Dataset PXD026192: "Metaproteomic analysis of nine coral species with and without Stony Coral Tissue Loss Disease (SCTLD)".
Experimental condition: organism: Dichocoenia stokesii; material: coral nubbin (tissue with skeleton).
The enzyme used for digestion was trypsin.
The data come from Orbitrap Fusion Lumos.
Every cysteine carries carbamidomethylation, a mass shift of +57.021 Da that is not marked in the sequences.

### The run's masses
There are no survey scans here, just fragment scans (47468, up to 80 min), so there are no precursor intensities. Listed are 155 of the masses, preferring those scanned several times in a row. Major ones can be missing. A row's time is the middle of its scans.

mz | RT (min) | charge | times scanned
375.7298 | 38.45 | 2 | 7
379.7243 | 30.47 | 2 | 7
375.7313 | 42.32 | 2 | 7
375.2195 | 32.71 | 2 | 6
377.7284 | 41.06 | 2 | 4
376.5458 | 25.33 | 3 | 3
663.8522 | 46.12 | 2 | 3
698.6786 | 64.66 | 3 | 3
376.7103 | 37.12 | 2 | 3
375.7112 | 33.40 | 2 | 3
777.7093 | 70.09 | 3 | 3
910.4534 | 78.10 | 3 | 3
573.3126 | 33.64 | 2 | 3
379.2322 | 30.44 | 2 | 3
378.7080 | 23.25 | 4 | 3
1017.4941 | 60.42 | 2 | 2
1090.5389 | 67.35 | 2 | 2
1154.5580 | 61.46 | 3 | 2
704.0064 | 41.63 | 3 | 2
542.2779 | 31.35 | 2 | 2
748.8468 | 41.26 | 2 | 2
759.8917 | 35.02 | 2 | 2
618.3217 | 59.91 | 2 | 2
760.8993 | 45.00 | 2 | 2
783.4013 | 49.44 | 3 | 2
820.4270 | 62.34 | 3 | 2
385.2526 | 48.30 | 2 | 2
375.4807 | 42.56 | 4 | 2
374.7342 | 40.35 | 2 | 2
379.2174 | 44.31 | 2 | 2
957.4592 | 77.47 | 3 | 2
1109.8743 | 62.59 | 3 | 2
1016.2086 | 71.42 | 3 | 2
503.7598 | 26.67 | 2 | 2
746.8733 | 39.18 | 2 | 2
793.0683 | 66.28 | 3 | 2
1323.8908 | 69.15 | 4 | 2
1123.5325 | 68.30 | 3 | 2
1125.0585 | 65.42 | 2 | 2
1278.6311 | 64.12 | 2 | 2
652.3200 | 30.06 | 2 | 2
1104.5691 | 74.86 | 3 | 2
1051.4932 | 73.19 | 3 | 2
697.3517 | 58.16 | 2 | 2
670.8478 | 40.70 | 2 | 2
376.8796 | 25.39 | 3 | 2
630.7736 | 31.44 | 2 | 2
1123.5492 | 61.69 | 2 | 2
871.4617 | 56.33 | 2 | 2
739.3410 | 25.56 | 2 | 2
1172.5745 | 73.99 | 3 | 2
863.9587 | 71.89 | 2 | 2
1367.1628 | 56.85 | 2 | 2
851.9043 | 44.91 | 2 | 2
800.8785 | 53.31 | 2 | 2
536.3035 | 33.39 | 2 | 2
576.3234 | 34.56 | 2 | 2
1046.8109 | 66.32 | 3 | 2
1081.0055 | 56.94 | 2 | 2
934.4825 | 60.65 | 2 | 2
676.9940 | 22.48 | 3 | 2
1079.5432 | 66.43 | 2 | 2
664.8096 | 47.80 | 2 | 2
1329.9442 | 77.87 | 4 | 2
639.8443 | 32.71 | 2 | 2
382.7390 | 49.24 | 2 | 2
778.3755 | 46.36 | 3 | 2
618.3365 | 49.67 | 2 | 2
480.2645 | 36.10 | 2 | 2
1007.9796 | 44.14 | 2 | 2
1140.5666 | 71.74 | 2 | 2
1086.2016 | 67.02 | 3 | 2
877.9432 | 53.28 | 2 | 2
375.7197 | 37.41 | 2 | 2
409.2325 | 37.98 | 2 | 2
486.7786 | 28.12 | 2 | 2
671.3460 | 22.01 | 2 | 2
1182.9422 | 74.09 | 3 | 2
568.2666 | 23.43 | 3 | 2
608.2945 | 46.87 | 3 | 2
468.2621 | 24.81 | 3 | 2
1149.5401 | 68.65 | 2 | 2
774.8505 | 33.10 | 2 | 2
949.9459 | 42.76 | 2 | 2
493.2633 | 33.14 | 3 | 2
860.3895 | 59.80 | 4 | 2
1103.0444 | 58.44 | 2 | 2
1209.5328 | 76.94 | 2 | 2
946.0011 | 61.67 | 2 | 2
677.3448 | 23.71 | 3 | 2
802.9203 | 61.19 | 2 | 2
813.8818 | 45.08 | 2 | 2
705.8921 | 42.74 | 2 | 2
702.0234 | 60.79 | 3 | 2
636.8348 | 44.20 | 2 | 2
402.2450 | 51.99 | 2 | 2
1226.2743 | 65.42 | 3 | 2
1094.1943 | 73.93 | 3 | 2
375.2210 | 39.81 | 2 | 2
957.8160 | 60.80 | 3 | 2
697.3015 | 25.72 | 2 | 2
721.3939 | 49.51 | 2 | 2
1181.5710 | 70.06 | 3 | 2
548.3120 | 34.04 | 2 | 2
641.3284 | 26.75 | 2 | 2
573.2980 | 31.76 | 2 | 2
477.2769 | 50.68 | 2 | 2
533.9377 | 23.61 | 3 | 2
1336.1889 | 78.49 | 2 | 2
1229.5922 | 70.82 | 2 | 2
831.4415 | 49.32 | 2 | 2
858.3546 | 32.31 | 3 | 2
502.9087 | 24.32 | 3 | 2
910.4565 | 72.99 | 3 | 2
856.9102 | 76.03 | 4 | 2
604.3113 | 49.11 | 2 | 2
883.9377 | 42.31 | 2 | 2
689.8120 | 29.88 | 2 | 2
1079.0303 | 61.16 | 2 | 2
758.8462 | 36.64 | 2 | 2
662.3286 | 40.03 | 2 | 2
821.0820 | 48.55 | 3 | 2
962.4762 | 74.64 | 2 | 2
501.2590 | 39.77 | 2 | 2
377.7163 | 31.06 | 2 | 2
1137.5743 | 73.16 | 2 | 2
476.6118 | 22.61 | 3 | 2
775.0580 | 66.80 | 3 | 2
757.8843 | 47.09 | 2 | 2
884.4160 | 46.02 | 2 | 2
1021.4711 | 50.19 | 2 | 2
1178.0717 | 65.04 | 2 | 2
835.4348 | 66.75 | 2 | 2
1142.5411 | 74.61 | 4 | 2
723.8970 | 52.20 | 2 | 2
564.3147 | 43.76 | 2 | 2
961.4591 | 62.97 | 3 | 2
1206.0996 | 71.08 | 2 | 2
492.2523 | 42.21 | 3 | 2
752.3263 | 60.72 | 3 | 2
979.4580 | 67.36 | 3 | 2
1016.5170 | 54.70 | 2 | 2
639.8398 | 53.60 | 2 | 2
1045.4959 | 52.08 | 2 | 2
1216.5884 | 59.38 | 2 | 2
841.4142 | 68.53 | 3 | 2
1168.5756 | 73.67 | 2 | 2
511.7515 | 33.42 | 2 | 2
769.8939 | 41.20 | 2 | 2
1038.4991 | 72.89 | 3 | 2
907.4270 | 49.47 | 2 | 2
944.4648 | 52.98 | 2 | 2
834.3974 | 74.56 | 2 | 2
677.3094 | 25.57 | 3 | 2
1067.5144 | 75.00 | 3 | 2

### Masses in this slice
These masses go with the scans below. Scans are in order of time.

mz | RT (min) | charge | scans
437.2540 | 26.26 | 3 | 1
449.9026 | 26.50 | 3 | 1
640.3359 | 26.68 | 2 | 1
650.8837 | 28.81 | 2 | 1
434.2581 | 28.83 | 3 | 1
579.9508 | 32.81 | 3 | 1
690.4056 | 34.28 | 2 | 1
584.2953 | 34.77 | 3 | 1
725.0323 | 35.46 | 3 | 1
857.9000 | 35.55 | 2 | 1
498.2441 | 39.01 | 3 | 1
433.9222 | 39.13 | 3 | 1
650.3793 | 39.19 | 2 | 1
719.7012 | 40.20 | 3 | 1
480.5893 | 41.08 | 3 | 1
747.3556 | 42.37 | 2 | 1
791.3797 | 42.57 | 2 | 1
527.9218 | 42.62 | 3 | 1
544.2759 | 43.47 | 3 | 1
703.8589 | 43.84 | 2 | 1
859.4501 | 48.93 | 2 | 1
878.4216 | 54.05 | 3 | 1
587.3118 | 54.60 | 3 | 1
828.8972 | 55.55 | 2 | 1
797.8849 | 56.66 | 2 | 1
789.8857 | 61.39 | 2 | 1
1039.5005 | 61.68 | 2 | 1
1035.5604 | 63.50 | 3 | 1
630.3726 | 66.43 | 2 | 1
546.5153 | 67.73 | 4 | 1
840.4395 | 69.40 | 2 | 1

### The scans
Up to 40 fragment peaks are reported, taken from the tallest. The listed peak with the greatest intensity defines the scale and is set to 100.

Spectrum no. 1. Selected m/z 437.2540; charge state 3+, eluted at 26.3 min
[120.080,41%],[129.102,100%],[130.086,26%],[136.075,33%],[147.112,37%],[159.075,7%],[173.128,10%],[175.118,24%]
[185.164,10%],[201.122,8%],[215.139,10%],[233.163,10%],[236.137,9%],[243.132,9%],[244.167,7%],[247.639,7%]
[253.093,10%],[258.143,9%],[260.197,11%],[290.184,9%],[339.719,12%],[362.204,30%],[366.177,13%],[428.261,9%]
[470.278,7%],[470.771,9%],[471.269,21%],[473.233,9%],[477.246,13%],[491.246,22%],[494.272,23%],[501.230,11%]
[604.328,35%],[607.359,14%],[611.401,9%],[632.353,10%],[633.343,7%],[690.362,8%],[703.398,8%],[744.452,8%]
Interpreted peaks: y1 (147.11); y3 (362.20); y4 (491.25); y5 (604.33); y6 (703.40); b4 (494.27); b4^2 (247.64); b5 (607.36); y1-H2O (129.10); y1-NH3 (130.09); y2-NH3 (258.14); y4-H2O (473.23); b4-NH3 (477.25); internal-LHD (366.18)
Putative peptide: KLHDLVLESQK
Confidence: 99%

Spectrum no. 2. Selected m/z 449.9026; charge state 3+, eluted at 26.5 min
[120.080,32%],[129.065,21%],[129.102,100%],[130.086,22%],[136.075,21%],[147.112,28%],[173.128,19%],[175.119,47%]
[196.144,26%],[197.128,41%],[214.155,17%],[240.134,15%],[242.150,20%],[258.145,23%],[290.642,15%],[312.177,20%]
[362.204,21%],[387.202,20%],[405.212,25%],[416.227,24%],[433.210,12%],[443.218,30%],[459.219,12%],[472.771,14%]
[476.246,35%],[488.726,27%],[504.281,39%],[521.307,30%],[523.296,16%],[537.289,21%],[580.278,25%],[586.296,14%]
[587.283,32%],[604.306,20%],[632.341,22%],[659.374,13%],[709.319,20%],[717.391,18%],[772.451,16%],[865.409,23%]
Interpreted peaks: y1 (175.12); y2 (312.18); y3 (443.22); y4 (580.28); y4^2 (290.64); y5 (709.32); y7 (865.41); y7^2 (433.21); b2 (242.15); y8-NH3^2 (488.73); a2 (214.16)
Putative peptide: QILQGVEHMHR
Confidence: 99%

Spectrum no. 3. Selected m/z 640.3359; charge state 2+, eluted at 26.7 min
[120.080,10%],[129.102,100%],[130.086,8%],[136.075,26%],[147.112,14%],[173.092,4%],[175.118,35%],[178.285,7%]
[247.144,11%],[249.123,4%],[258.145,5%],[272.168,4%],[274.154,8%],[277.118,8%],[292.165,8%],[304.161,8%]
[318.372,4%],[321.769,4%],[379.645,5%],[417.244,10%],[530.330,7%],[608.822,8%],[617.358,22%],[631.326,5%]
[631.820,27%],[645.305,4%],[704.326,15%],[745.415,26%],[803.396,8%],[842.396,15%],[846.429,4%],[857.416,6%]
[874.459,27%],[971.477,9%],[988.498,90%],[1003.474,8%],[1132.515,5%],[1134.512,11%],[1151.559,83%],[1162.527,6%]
Interpreted peaks: y1 (175.12); y2 (304.16); y6 (745.42); y7 (874.46); y8 (988.50); y9 (1151.56); b2 (292.17); y8-NH3 (971.48); b2-H2O (274.15); p-H2O^2 (631.33); p-NH3^2 (631.82); immonium Y (136.08)
Putative peptide: KYNEELKAER
Confidence: 95%

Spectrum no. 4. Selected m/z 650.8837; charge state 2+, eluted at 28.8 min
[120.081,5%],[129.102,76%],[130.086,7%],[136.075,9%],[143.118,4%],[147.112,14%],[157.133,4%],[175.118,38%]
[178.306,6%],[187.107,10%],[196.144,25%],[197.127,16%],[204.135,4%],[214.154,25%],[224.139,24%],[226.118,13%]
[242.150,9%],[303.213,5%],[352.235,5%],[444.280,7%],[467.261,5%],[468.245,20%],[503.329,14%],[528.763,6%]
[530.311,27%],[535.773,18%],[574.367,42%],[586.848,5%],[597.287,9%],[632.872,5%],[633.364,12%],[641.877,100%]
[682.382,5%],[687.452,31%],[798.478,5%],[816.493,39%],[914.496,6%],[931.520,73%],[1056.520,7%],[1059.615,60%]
Interpreted peaks: y1 (147.11); y4 (503.33); y5 (574.37); y6 (687.45); y7 (816.49); y8 (931.52); y1-H2O (129.10); y1-NH3 (130.09); y7-H2O (798.48); y8-NH3 (914.50); b3-H2O (352.24); b4-H2O (467.26); b4-NH3 (468.25); b5-NH3 (597.29); p-H2O^2 (641.88); internal-QL-CO (214.15); internal-QL (242.15)
Putative peptide: KQLDEIARSLK
Confidence: 99%

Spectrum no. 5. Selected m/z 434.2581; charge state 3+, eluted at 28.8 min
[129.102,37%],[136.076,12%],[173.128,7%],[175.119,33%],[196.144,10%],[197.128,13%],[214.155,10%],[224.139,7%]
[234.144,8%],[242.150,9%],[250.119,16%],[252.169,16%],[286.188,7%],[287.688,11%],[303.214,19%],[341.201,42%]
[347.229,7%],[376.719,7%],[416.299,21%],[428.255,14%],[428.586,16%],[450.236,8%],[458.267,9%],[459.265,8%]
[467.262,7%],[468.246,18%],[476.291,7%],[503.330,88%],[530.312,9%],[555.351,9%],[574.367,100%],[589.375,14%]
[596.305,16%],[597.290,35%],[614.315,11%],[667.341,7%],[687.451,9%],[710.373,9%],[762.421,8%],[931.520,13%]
The same neutral mass as scan 4, at another charge and at about the same time. Shared peaks include scan 4's y4, y5, y6 and y8.
Interpreted peaks: y3 (347.23); y4 (503.33); y4^2 (252.17); y5 (574.37); y5^2 (287.69); y6 (687.45); y8 (931.52); b5 (614.32); y1-H2O (129.10); b4-H2O (467.26); b4-NH3 (468.25); b5-H2O (596.31); b5-NH3 (597.29); b6-NH3 (710.37); p-H2O^3 (428.26); p-NH3^3 (428.59); internal-QL-CO (214.16); internal-QL (242.15)
Putative peptide: KQLDEIARSLK
Confidence: 99%

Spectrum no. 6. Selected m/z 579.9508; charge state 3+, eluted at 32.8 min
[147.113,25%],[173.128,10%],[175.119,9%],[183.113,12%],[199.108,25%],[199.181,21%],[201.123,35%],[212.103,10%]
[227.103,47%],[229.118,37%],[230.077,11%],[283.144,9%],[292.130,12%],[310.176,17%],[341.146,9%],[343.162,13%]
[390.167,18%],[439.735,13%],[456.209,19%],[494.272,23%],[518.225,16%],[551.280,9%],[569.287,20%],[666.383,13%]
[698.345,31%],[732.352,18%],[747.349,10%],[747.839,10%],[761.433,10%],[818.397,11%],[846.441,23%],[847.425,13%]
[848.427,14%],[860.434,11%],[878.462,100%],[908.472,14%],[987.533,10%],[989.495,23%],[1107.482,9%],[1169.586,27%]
Interpreted peaks: y1 (147.11); y2 (310.18); y5 (666.38); y7 (878.46); y7^2 (439.74); y9 (1169.59); y11^2 (698.35); b2 (229.12); b3 (343.16); y8-NH3 (989.50); a2 (201.12); internal-PE-CO (199.11); internal-NP (212.10); internal-PE (227.10); internal-DN (230.08); internal-YQ (292.13); internal-NPE (341.15); internal-PEY (390.17); internal-PDDK (456.21); internal-PEYQ (518.23); internal-PDDKLY (732.35)
Putative peptide: IDNPEYQPDDKLYK
Confidence: 99%

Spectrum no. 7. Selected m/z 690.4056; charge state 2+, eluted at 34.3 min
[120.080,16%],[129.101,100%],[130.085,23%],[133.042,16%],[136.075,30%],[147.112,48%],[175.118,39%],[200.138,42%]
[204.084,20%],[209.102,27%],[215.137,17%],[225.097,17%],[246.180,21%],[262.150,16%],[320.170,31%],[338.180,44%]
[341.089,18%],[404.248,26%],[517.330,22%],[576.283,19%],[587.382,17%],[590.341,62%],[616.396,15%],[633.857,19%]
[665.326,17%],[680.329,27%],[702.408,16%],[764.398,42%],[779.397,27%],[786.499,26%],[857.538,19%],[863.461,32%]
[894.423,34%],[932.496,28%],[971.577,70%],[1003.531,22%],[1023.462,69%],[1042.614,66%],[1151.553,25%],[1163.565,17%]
Interpreted peaks: y1 (147.11); y2 (246.18); y4 (404.25); y5 (517.33); y6 (616.40); y8 (786.50); y9 (857.54); y10 (971.58); y11 (1042.61); y12^2 (590.34); y13^2 (633.86); b3 (338.18); b7 (665.33); b8 (764.40); b9 (863.46); y1-H2O (129.10); y1-NH3 (130.09); b3-H2O (320.17); b6-H2O (576.28); internal-HA (209.10); internal-SH (225.10)
Putative peptide: LSHANAAVVLSAVK
Confidence: 99%
Probably co-isolated: NLKEDVAFAESR (2+), giving y1 (175.12); y2 (262.15); y6 (680.33); y7 (779.40); y8 (894.42); y9 (1023.46); y10 (1151.55)

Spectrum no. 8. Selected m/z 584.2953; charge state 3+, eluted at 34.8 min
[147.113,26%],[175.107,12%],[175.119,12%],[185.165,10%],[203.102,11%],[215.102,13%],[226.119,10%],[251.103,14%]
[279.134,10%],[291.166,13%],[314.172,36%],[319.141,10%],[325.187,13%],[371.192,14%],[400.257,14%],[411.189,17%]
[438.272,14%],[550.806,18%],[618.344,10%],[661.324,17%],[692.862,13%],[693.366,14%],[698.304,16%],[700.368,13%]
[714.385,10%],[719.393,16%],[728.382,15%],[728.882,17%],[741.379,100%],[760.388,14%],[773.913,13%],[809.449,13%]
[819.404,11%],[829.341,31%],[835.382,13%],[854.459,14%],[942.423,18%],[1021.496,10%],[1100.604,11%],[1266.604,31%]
Interpreted peaks: y1 (147.11); y3 (291.17); y6 (698.30); y7 (829.34); y8 (942.42); y11 (1266.60); y14^2 (819.40); b7 (809.45); b6-NH3 (693.37); internal-PQV (325.19); internal-PQVI (438.27)
Putative peptide: INEKPQVIMDYESGK
Confidence: 99%

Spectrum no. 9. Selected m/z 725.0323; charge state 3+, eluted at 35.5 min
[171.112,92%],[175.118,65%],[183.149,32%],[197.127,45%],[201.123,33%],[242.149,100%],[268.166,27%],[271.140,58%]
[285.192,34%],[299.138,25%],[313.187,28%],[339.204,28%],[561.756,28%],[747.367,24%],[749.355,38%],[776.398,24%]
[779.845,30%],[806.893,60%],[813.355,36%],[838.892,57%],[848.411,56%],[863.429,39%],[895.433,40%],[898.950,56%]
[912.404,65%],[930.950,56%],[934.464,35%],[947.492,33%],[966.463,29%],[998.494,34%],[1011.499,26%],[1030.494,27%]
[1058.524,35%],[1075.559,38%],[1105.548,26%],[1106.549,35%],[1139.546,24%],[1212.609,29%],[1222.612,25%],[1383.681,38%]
Interpreted peaks: y1 (175.12); y6 (813.36); y9 (1139.55); y14^2 (838.89); y15^2 (895.43); y16^2 (930.95); y17^2 (966.46); y19^2 (1030.49); b2 (171.11); b3 (242.15); b4 (313.19); y6-CH4SO (749.36); y8-CH4SO (947.49); y10-CH4SO (1212.61); y14-CH4SO^2 (806.89); y15-CH4SO^2 (863.43); y16-CH4SO^2 (898.95); y19-CH4SO^2 (998.49); a4 (285.19); internal-GAAA (271.14)
Putative peptide: LGAAALTQGNHQVVEM(+15.99)AYQR
Confidence: 99%

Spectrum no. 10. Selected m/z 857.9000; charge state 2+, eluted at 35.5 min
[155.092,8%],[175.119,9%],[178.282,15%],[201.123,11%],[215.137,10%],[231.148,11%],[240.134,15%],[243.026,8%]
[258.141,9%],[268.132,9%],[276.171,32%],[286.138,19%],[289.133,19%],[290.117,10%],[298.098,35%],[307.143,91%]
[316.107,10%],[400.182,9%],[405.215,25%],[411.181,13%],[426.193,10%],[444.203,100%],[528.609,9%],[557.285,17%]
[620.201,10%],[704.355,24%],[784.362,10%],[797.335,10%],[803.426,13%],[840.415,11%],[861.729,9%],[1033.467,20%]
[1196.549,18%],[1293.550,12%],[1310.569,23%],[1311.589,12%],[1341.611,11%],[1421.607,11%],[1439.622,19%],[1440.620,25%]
Interpreted peaks: y2 (307.14); y3 (444.20); y4 (557.29); y5 (704.36); y6 (803.43); y8 (1033.47); y9 (1196.55); y10 (1310.57); y11 (1439.62); y12^2 (784.36); b2 (276.17); b3 (405.22); b6 (797.34); y2-H2O (289.13); y2-NH3 (290.12); y3-H2O (426.19); y10-NH3 (1293.55); y11-H2O (1421.61); internal-HC (298.10); internal-IHC (411.18); y11+i (1440.62)
Putative peptide: FKENYDDVFIHCK
Confidence: 99%

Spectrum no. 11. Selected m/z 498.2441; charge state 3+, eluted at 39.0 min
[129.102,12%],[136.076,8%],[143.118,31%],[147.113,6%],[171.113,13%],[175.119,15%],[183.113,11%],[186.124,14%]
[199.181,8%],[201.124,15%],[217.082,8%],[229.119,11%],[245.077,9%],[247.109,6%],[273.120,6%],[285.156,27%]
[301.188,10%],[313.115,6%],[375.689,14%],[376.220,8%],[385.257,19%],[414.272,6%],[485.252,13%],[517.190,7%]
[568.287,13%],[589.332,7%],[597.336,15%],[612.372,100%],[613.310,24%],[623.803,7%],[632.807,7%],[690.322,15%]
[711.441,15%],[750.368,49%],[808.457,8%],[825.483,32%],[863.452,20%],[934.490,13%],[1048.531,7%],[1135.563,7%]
Interpreted peaks: y1 (175.12); y3 (485.25); y4 (613.31); y5 (750.37); y5^2 (375.69); y6 (863.45); y7 (934.49); y8 (1048.53); y9 (1135.56); y9^2 (568.29); y10^2 (632.81); y11^2 (690.32); b2 (229.12); y10-H2O^2 (623.80); a2 (201.12); internal-SNA (273.12); immonium Y (136.08)
Putative peptide: LDESNALHQFYR
Confidence: 99%

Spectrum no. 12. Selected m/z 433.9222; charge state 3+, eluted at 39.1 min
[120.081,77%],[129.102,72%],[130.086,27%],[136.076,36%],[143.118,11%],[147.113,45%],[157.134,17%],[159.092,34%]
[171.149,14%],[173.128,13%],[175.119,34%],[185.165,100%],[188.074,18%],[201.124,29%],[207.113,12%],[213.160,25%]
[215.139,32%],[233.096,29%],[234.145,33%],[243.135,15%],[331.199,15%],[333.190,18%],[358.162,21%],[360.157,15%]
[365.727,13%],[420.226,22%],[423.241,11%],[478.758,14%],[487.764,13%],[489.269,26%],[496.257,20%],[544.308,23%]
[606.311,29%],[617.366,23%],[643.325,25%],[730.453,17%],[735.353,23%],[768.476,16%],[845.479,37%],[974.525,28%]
Interpreted peaks: y1 (147.11); y4 (489.27); y5 (617.37); y6 (730.45); y6^2 (365.73); y7 (845.48); y7^2 (423.24); y8 (974.53); y8^2 (487.76); y9^2 (544.31); b2 (213.16); y1-H2O (129.10); y1-NH3 (130.09); y8-H2O^2 (478.76); a2 (185.17); internal-LED (358.16)
Putative peptide: LVLEDLKDQVK
Confidence: 99%

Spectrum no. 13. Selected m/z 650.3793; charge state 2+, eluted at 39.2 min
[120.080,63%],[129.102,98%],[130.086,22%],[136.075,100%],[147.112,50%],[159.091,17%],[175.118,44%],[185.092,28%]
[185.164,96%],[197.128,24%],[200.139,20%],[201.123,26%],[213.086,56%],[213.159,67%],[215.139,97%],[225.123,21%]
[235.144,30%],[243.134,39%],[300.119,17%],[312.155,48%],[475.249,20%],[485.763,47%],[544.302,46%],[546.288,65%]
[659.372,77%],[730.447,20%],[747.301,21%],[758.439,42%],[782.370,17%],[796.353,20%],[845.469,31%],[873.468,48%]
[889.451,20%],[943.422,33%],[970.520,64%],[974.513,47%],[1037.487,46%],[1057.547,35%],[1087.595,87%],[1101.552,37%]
The same neutral mass as scan 12, at another charge and at about the same time. Shared peaks include scan 12's b2, y1, y6, y7, y8 and y9^2.
Interpreted peaks: y1 (147.11); y6 (730.45); y7 (845.47); y8 (974.51); y9 (1087.60); y9^2 (544.30); b2 (213.16); y1-H2O (129.10); y1-NH3 (130.09); a2 (185.16)
Putative peptide: LVLEDLKDQVK
Confidence: 99%

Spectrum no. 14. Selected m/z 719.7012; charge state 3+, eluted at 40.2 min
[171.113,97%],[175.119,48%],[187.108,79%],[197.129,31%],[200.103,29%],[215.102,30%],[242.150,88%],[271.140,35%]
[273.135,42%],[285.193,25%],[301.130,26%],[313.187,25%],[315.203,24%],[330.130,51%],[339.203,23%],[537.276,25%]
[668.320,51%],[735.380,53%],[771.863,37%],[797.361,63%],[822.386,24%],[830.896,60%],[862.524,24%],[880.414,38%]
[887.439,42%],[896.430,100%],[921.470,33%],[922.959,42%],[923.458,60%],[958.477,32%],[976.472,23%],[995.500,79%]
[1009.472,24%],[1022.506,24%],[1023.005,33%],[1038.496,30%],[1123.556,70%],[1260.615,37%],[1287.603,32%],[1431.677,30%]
Against scan 9, the neutral mass is about 15.99 Da lighter. Recurring here: scan 9's b2, b3, b4 and y1. Shifted by that mass, divided by the ion's charge: that scan's y6 to 797.36, y9 to 1123.56, y14^2 to 830.90, y15^2 to 887.44, y16^2 to 922.96.
Interpreted peaks: y1 (175.12); y4 (537.28); y5 (668.32); y6 (797.36); y7 (896.43); y8 (995.50); y9 (1123.56); y10 (1260.62); y12 (1431.68); y14^2 (830.90); y15^2 (887.44); y16^2 (922.96); y17^2 (958.48); y19^2 (1022.51); b2 (171.11); b3 (242.15); b4 (313.19); y13-NH3^2 (771.86); y14-NH3^2 (822.39); a4 (285.19); internal-GAA (200.10); internal-GAAA (271.14); y16^2+i (923.46); y19^2+i (1023.01)
Putative peptide: LGAAALTQGNHQVVEMAYQR
Confidence: 99%

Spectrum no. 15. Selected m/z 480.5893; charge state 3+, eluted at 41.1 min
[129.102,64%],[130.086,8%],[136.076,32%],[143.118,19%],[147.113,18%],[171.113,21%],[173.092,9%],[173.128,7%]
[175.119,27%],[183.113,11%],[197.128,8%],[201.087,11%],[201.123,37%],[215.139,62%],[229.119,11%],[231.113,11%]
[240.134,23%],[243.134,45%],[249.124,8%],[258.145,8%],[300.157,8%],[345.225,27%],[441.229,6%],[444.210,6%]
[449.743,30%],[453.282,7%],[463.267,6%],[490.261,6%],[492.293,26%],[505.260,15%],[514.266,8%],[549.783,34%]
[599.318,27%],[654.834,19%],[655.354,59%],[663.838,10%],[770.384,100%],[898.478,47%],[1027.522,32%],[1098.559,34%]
Interpreted peaks: y1 (175.12); y3 (345.23); y4 (492.29); y5 (655.35); y6 (770.38); y7 (898.48); y7^2 (449.74); y8 (1027.52); y8^2 (514.27); y9 (1098.56); y9^2 (549.78); y10^2 (599.32); y11^2 (663.84); b2 (243.13); y7-NH3^2 (441.23); y8-H2O^2 (505.26); y11-H2O^2 (654.83); a2 (215.14); internal-VA-CO (143.12); internal-VA (171.11); internal-AE-CO (173.09); internal-AE (201.09); internal-EV-CO (201.12); internal-EV (229.12); internal-EK-H2O (240.13); internal-EK (258.15); internal-EVA (300.16); internal-AEKD (444.21); immonium Y (136.08)
Putative peptide: IEVAEKDYFGLR
Confidence: 99%

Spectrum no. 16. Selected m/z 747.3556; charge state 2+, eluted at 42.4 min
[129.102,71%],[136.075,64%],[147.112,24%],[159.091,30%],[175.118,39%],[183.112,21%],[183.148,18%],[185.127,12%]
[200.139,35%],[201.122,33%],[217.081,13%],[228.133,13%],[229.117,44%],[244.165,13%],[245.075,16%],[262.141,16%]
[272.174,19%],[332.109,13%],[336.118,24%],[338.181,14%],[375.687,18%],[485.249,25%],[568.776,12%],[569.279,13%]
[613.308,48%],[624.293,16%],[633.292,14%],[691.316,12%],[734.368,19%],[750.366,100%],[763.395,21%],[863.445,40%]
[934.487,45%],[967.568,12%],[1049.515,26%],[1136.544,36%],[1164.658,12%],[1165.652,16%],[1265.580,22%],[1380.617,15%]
Compared with scan 11, this peptide measures about 0.99 Da heavier. The peaks in common include scan 11's b2, y1, y3, y4, y5, y6 and y7. Moved by the same mass, divided by the ion's charge: that scan's y8 to 1049.52, y9 to 1136.54, y9^2 to 568.78, y10^2 to 633.29.
Interpreted peaks: y1 (175.12); y2 (338.18); y3 (485.25); y4 (613.31); y5 (750.37); y6 (863.45); y7 (934.49); y8 (1049.52); y9 (1136.54); y9^2 (568.78); y10 (1265.58); y10^2 (633.29); y11 (1380.62); b2 (229.12); y10-H2O^2 (624.29); a2 (201.12); internal-AL (185.13); internal-ES (217.08); internal-DE (245.08); internal-DES (332.11); immonium Y (136.08); y9^2+i (569.28)
Putative peptide: LDESN(+0.98)ALHQFYR
Confidence: 99%

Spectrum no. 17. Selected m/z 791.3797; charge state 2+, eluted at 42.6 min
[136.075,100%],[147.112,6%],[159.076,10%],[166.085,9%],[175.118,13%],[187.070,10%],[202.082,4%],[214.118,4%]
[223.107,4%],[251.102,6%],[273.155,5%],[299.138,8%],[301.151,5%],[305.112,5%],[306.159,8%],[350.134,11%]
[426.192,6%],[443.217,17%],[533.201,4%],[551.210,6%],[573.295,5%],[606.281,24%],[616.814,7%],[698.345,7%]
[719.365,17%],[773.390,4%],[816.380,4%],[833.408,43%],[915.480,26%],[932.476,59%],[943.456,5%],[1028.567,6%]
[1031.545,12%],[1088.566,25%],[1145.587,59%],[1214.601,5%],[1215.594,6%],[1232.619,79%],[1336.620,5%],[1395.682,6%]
Interpreted peaks: y1 (175.12); y2 (306.16); y3 (443.22); y4 (606.28); y5 (719.37); y6 (833.41); y7 (932.48); y8 (1031.55); y9 (1088.57); y10 (1145.59); y10^2 (573.30); y11 (1232.62); y11^2 (616.81); y12 (1395.68); y12^2 (698.35); b2 (187.07); b3 (350.13); b6 (551.21); y3-NH3 (426.19); y6-NH3 (816.38); y11-H2O (1214.60); y11-NH3 (1215.59); b6-H2O (533.20); a2 (159.08); internal-SGG (202.08); internal-VN (214.12); internal-YS-CO (223.11); internal-YS (251.10); internal-SGGV (301.15); immonium Y (136.08)
Putative peptide: DAYSGGVVNLYHMR
Confidence: 99%

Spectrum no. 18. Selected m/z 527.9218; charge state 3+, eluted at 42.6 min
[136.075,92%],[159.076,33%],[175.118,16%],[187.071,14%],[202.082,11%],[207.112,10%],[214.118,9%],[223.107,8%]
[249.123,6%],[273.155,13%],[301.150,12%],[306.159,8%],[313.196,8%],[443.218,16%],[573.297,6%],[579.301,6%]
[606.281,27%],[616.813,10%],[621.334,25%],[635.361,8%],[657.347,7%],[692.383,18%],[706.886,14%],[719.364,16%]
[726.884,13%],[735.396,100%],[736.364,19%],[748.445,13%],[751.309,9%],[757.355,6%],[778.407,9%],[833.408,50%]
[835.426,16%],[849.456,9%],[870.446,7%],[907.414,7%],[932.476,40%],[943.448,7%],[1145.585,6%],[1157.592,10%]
The same neutral mass as scan 17, in a different charge state and at about the same time. Recurring here: that scan's y3, y4, y5, y6, y7, y10, y10^2 and y11^2.
Interpreted peaks: y1 (175.12); y2 (306.16); y3 (443.22); y4 (606.28); y5 (719.36); y6 (833.41); y7 (932.48); y10 (1145.59); y10^2 (573.30); y11^2 (616.81); b2 (187.07); a2 (159.08); internal-SGG (202.08); internal-VN (214.12); internal-SGGV (301.15); immonium Y (136.08)
Putative peptide: DAYSGGVVNLYHMR
Confidence: 99%

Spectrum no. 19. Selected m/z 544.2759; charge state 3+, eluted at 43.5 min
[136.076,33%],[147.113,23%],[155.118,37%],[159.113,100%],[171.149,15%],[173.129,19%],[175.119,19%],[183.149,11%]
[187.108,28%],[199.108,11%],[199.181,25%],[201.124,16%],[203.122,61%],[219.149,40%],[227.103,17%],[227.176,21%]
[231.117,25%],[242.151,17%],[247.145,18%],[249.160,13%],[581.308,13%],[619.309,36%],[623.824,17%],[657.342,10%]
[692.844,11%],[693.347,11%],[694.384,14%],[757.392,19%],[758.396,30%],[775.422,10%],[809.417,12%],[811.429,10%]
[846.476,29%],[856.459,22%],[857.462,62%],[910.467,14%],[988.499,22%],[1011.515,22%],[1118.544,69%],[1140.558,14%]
Interpreted peaks: y1 (147.11); y4 (581.31); y5 (694.38); y6 (809.42); y7 (910.47); y8 (1011.52); y9 (1140.56); y10^2 (619.31); y11^2 (692.84); b2 (247.15); a2 (219.15); immonium Y (136.08); y11^2+i (693.35)
Putative peptide: VFFPETTDIYDRK
Confidence: 99%

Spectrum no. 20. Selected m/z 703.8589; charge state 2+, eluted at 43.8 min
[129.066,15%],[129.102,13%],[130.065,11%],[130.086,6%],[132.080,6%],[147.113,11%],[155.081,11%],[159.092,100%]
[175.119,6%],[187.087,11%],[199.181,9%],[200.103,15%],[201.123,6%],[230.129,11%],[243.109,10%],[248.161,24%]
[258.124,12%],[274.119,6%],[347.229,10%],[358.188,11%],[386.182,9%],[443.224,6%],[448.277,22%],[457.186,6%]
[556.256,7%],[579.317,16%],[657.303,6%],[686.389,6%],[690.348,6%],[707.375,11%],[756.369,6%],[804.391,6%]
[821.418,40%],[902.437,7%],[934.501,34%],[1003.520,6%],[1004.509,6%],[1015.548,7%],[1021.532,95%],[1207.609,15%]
Interpreted peaks: y1 (147.11); y2 (248.16); y3 (347.23); y4 (448.28); y5 (579.32); y6 (707.38); y7 (821.42); y8 (934.50); y9 (1021.53); y10 (1207.61); b2 (129.07); b3 (200.10); b4 (386.18); y1-H2O (129.10); y1-NH3 (130.09); y6-NH3 (690.35); y7-NH3 (804.39); y9-H2O (1003.52); y9-NH3 (1004.51); a4 (358.19); internal-SL (201.12); internal-AW-CO (230.13); internal-NQ (243.11); internal-AW (258.12); internal-WS (274.12); internal-SLNQ (443.22); immonium W (159.09)
Putative peptide: GAAWSLNQMTVTK
Confidence: 99%

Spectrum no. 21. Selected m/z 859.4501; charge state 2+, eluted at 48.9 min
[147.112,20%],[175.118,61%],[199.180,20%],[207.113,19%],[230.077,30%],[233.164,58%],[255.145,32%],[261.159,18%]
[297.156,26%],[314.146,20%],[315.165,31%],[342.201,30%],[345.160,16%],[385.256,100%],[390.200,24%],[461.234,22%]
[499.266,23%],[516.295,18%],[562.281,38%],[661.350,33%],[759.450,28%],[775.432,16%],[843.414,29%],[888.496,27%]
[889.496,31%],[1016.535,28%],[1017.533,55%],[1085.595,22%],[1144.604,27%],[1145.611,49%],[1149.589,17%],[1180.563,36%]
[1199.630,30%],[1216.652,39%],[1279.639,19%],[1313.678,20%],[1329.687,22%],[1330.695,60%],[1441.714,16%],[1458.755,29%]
Interpreted peaks: y1 (175.12); y3 (385.26); y6 (759.45); y7 (888.50); y9 (1144.60); y11 (1329.69); b2 (261.16); a2 (233.16); internal-QNA (314.15)
Putative peptide: FIQNAQQEFNIPIR
Confidence: 90%

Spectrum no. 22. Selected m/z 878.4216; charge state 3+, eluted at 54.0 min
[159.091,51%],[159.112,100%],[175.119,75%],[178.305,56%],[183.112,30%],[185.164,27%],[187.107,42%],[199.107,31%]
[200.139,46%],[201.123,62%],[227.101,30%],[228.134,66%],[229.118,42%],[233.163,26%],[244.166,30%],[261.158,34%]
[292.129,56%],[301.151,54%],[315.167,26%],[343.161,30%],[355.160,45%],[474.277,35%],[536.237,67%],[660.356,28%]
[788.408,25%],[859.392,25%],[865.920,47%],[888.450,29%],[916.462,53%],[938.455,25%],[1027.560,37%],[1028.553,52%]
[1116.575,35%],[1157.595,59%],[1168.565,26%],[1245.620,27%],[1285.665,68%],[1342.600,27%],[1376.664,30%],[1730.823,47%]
Interpreted peaks: no ion series assigned
Putative peptide: no peptide assigned

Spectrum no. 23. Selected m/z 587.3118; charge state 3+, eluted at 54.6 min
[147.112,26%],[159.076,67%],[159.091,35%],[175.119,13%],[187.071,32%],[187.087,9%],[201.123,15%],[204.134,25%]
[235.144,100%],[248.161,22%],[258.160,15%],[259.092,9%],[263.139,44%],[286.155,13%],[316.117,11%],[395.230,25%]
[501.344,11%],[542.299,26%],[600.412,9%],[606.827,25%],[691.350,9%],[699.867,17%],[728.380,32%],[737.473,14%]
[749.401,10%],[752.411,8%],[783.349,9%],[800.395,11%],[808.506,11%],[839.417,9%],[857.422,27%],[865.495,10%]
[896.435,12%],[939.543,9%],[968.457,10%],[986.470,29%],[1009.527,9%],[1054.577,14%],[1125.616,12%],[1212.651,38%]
Interpreted peaks: y1 (147.11); y2 (204.13); y5 (501.34); y6 (600.41); y7 (737.47); y8 (808.51); y9 (939.54); y10 (1054.58); y11 (1125.62); y12 (1212.65); y12^2 (606.83); y13^2 (699.87); y14^2 (749.40); b2 (263.14); y13-NH3^2 (691.35); a2 (235.14); internal-SA (159.08); internal-VW-CO (258.16); internal-VW (286.16); immonium W (159.09)
Putative peptide: YVVWSADMAHVALLGK
Confidence: 99%
Probably co-isolated: DAEEWFFTK (2+), giving b2 (187.07); y2 (248.16); b3 (316.12); y3 (395.23); y4 (542.30); y5 (728.38); y6 (857.42); y7 (986.47)

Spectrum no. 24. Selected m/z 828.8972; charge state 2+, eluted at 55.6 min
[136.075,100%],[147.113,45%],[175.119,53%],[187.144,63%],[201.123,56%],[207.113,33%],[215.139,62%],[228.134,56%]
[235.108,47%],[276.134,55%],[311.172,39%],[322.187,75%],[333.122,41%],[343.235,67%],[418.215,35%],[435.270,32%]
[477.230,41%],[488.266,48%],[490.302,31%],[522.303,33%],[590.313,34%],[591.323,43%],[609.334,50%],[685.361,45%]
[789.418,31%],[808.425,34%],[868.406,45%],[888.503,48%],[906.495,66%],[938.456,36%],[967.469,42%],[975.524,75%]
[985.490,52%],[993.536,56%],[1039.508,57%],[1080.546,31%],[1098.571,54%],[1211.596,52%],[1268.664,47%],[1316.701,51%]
Interpreted peaks: y1 (147.11); y4 (477.23); y5 (590.31); y7 (868.41); y8 (967.47); y9 (1080.55); y10 (1211.60); b4 (333.12); immonium Y (136.08)
Putative peptide: GAM(+15.99)GIMLVYDITNDK
Confidence: 90%

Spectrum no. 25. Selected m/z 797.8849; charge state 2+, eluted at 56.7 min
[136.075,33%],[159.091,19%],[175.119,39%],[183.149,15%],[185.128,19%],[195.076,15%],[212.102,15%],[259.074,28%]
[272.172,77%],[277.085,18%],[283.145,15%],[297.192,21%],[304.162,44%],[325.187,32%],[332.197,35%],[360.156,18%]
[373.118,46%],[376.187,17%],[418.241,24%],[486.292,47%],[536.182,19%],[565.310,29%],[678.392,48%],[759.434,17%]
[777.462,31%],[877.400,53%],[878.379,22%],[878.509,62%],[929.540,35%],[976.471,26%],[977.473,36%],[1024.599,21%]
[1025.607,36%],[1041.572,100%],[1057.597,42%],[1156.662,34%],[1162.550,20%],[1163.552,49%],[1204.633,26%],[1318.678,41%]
Interpreted peaks: y1 (175.12); y4 (418.24); y5 (565.31); y6 (678.39); y7 (777.46); y8 (878.51); y9 (1041.57); y10 (1204.63); y11 (1318.68); b2 (277.09); b2-H2O (259.07); b3-H2O (373.12); b4-H2O (536.18); immonium Y (136.08)
Putative peptide: EM(+15.99)NYYTVLFGVSR
Confidence: 99%

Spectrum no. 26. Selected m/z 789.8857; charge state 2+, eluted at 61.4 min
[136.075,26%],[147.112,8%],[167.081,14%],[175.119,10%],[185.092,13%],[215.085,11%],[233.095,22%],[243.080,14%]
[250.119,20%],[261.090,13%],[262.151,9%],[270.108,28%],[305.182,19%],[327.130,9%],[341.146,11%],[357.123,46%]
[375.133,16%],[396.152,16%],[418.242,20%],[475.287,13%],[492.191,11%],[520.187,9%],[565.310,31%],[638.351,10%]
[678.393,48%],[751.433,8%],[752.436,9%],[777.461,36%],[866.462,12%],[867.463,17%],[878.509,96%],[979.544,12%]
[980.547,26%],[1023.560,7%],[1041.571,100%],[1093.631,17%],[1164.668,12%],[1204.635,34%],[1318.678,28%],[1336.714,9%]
Relative to scan 25, the neutral mass is about 16.00 Da lighter. Recurring here: scan 25's y4, y5, y6, y7, y8, y9, y10 and y11. Moved by the same mass: scan 25's b2 to 261.09.
Interpreted peaks: y1 (175.12); y2 (262.15); y4 (418.24); y5 (565.31); y6 (678.39); y7 (777.46); y8 (878.51); y9 (1041.57); y10 (1204.64); y11 (1318.68); b2 (261.09); b3 (375.13); y9-H2O (1023.56); b2-H2O (243.08); b3-H2O (357.12); b4-H2O (520.19); a2 (233.10); immonium Y (136.08)
Putative peptide: EMNYYTVLFGVSR
Confidence: 99%

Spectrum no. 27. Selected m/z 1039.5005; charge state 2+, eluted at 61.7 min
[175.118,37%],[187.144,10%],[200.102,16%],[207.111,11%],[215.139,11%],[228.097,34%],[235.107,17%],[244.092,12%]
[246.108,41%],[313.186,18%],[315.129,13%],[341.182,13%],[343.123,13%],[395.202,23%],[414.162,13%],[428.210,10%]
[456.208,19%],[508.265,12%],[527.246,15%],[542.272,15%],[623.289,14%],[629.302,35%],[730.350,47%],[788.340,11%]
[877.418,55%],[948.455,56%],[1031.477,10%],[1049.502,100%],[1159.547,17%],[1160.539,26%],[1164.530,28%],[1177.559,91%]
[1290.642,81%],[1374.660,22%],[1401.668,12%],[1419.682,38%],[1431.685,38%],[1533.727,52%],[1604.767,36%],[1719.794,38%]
Interpreted peaks: y1 (175.12); y3 (395.20); y4 (542.27); y5 (629.30); y6 (730.35); y7 (877.42); y8 (948.46); y9 (1049.50); y10 (1177.56); y11 (1290.64); y12 (1419.68); y13 (1533.73); y14 (1604.77); y15 (1719.79); b3 (246.11); b8 (788.34); y10-H2O (1159.55); y10-NH3 (1160.54); y12-H2O (1401.67); b3-H2O (228.10); b4-H2O (341.18); b5-H2O (456.21); b6-H2O (527.25); internal-TI-CO (187.14); internal-SF-CO (207.11); internal-TI (215.14); internal-SF (235.11); internal-NE (244.09); internal-ANE (315.13); internal-ANEL (428.21)
Putative peptide: SGTIDANELQTAFTSFGYR
Confidence: 99%

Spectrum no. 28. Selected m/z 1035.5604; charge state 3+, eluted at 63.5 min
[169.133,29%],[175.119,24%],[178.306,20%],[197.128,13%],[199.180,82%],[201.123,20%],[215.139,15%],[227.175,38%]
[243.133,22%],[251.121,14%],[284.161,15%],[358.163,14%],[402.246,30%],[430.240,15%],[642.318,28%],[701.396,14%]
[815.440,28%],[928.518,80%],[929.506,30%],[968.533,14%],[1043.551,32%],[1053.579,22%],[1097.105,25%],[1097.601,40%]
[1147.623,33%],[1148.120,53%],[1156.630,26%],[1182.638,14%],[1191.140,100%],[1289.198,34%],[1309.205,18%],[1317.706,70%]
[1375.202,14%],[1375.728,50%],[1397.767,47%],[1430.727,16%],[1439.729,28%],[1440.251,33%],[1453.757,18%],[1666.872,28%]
Interpreted peaks: y1 (175.12); y7 (701.40); y8 (815.44); y9 (928.52); y10 (1043.55); y11 (1156.63); y13 (1397.77); y16 (1666.87); y18^2 (968.53); y20^2 (1053.58); y21^2 (1097.11); y22^2 (1147.62); y23^2 (1191.14); y25^2 (1289.20); y26^2 (1317.71); y28^2 (1439.73); b2 (227.18); y23-NH3^2 (1182.64); y26-NH3^2 (1309.21); y28-H2O^2 (1430.73); a2 (199.18); internal-PV-CO (169.13); internal-PV (197.13); internal-LE-CO (215.14); internal-LE (243.13); internal-PVS (284.16); internal-LED (358.16); y21^2+i (1097.60); y22^2+i (1148.12)
Putative peptide: ILEDGPVSTSGILRPGDQILDINGIE(+14.02)VGGR
Confidence: 60%
Competing matches: ILEDGPVSTSGILRPGDQILDINGIEVGGR(+14.02) (20%); other (20%)

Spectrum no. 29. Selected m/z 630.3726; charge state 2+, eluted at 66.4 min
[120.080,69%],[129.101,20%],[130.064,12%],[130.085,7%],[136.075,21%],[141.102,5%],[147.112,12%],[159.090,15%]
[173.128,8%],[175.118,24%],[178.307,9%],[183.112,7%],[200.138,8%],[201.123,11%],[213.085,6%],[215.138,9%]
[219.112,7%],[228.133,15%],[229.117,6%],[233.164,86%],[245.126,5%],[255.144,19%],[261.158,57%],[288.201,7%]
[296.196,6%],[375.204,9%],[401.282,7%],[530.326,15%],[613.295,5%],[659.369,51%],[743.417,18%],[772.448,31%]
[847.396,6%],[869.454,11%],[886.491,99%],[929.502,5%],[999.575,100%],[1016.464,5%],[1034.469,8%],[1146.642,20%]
Interpreted peaks: y1 (175.12); y2 (288.20); y3 (401.28); y4 (530.33); y5 (659.37); y6 (772.45); y7 (886.49); y8 (999.58); y9 (1146.64); b2 (261.16); a2 (233.16); internal-IN-CO (200.14); internal-IN (228.13); immonium F (120.08)
Putative peptide: IFINIEEILR
Confidence: 99%

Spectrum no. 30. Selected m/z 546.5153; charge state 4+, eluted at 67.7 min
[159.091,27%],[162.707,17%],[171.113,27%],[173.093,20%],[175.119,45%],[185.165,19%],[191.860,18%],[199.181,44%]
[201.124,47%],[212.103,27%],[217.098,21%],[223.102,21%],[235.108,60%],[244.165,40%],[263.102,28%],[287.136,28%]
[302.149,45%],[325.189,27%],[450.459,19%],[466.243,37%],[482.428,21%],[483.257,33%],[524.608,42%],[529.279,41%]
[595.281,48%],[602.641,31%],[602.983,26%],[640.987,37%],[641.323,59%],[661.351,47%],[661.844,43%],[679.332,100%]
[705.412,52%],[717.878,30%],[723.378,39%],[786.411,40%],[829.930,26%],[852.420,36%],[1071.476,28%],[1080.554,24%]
Interpreted peaks: y1 (175.12); y3 (466.24); y4 (595.28); y5 (723.38); y6 (852.42); y7^2 (483.26); y10^2 (661.35); y11^2 (717.88); y12^2 (786.41); y12^3 (524.61); y13^2 (829.93); y14^3 (602.64); y15^3 (640.99); y16^3 (679.33); b2 (263.10); a2 (235.11); y15^3+i (641.32)
Putative peptide: FDDFSHLLQDLEKEYQR
Confidence: 99%

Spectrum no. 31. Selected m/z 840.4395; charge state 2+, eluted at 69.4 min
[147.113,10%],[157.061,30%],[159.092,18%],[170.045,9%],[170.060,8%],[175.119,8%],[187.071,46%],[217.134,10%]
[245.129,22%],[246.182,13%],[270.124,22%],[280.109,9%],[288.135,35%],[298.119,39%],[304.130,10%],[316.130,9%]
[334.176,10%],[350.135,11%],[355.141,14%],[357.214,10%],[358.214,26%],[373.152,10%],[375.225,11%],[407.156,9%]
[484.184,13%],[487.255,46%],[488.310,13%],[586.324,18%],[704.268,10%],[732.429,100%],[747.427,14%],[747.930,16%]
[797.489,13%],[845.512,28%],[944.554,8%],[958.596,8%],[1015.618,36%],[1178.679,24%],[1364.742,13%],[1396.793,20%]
Interpreted peaks: y1 (147.11); y2 (246.18); y3 (375.23); y4 (488.31); y6 (732.43); y7 (845.51); y8 (958.60); y9 (1015.62); y10 (1178.68); y12 (1364.74); b2 (316.13); b3 (373.15); y3-H2O (357.21); b2-H2O (298.12); b3-H2O (355.14); b4-H2O (484.18); b6-H2O (704.27); a2 (288.14); internal-GE (187.07); internal-PF-CO (217.13); internal-PF (245.13); internal-YGL (334.18); internal-GEY (350.14); internal-LPF (358.21); internal-GEYG (407.16); internal-PFLE (487.26); internal-PFLEV (586.32); immonium W (159.09)
Putative peptide: EWGEYGLLPFLEVK
Confidence: 99%

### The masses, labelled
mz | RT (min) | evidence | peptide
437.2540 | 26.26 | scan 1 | KLHDLVLESQK
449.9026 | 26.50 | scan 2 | QILQGVEHMHR
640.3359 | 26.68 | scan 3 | KYNEELKAER
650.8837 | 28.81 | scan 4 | KQLDEIARSLK
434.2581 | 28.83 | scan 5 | KQLDEIARSLK
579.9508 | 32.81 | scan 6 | IDNPEYQPDDKLYK
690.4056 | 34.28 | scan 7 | LSHANAAVVLSAVK
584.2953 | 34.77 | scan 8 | INEKPQVIMDYESGK
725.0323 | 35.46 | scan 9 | LGAAALTQGNHQVVEM(+15.99)AYQR
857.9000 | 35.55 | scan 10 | FKENYDDVFIHCK
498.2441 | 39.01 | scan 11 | LDESNALHQFYR
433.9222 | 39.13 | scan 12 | LVLEDLKDQVK
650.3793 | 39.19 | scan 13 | LVLEDLKDQVK
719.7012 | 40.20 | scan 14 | LGAAALTQGNHQVVEMAYQR
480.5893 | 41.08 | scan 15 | IEVAEKDYFGLR
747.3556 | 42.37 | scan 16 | LDESN(+0.98)ALHQFYR
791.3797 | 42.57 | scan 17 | DAYSGGVVNLYHMR
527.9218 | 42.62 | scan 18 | DAYSGGVVNLYHMR
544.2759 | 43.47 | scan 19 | VFFPETTDIYDRK
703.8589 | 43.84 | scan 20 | GAAWSLNQMTVTK
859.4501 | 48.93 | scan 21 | FIQNAQQEFNIPIR
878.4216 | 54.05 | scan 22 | unknown
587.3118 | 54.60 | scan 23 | YVVWSADMAHVALLGK
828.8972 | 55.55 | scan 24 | GAM(+15.99)GIMLVYDITNDK
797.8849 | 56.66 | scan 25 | EM(+15.99)NYYTVLFGVSR
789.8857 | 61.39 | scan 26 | EMNYYTVLFGVSR
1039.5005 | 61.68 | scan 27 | SGTIDANELQTAFTSFGYR
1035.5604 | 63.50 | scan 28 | ILEDGPVSTSGILRPGDQILDINGIE(+14.02)VGGR (uncertain)
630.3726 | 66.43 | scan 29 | IFINIEEILR
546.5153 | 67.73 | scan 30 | FDDFSHLLQDLEKEYQR
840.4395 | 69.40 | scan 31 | EWGEYGLLPFLEVK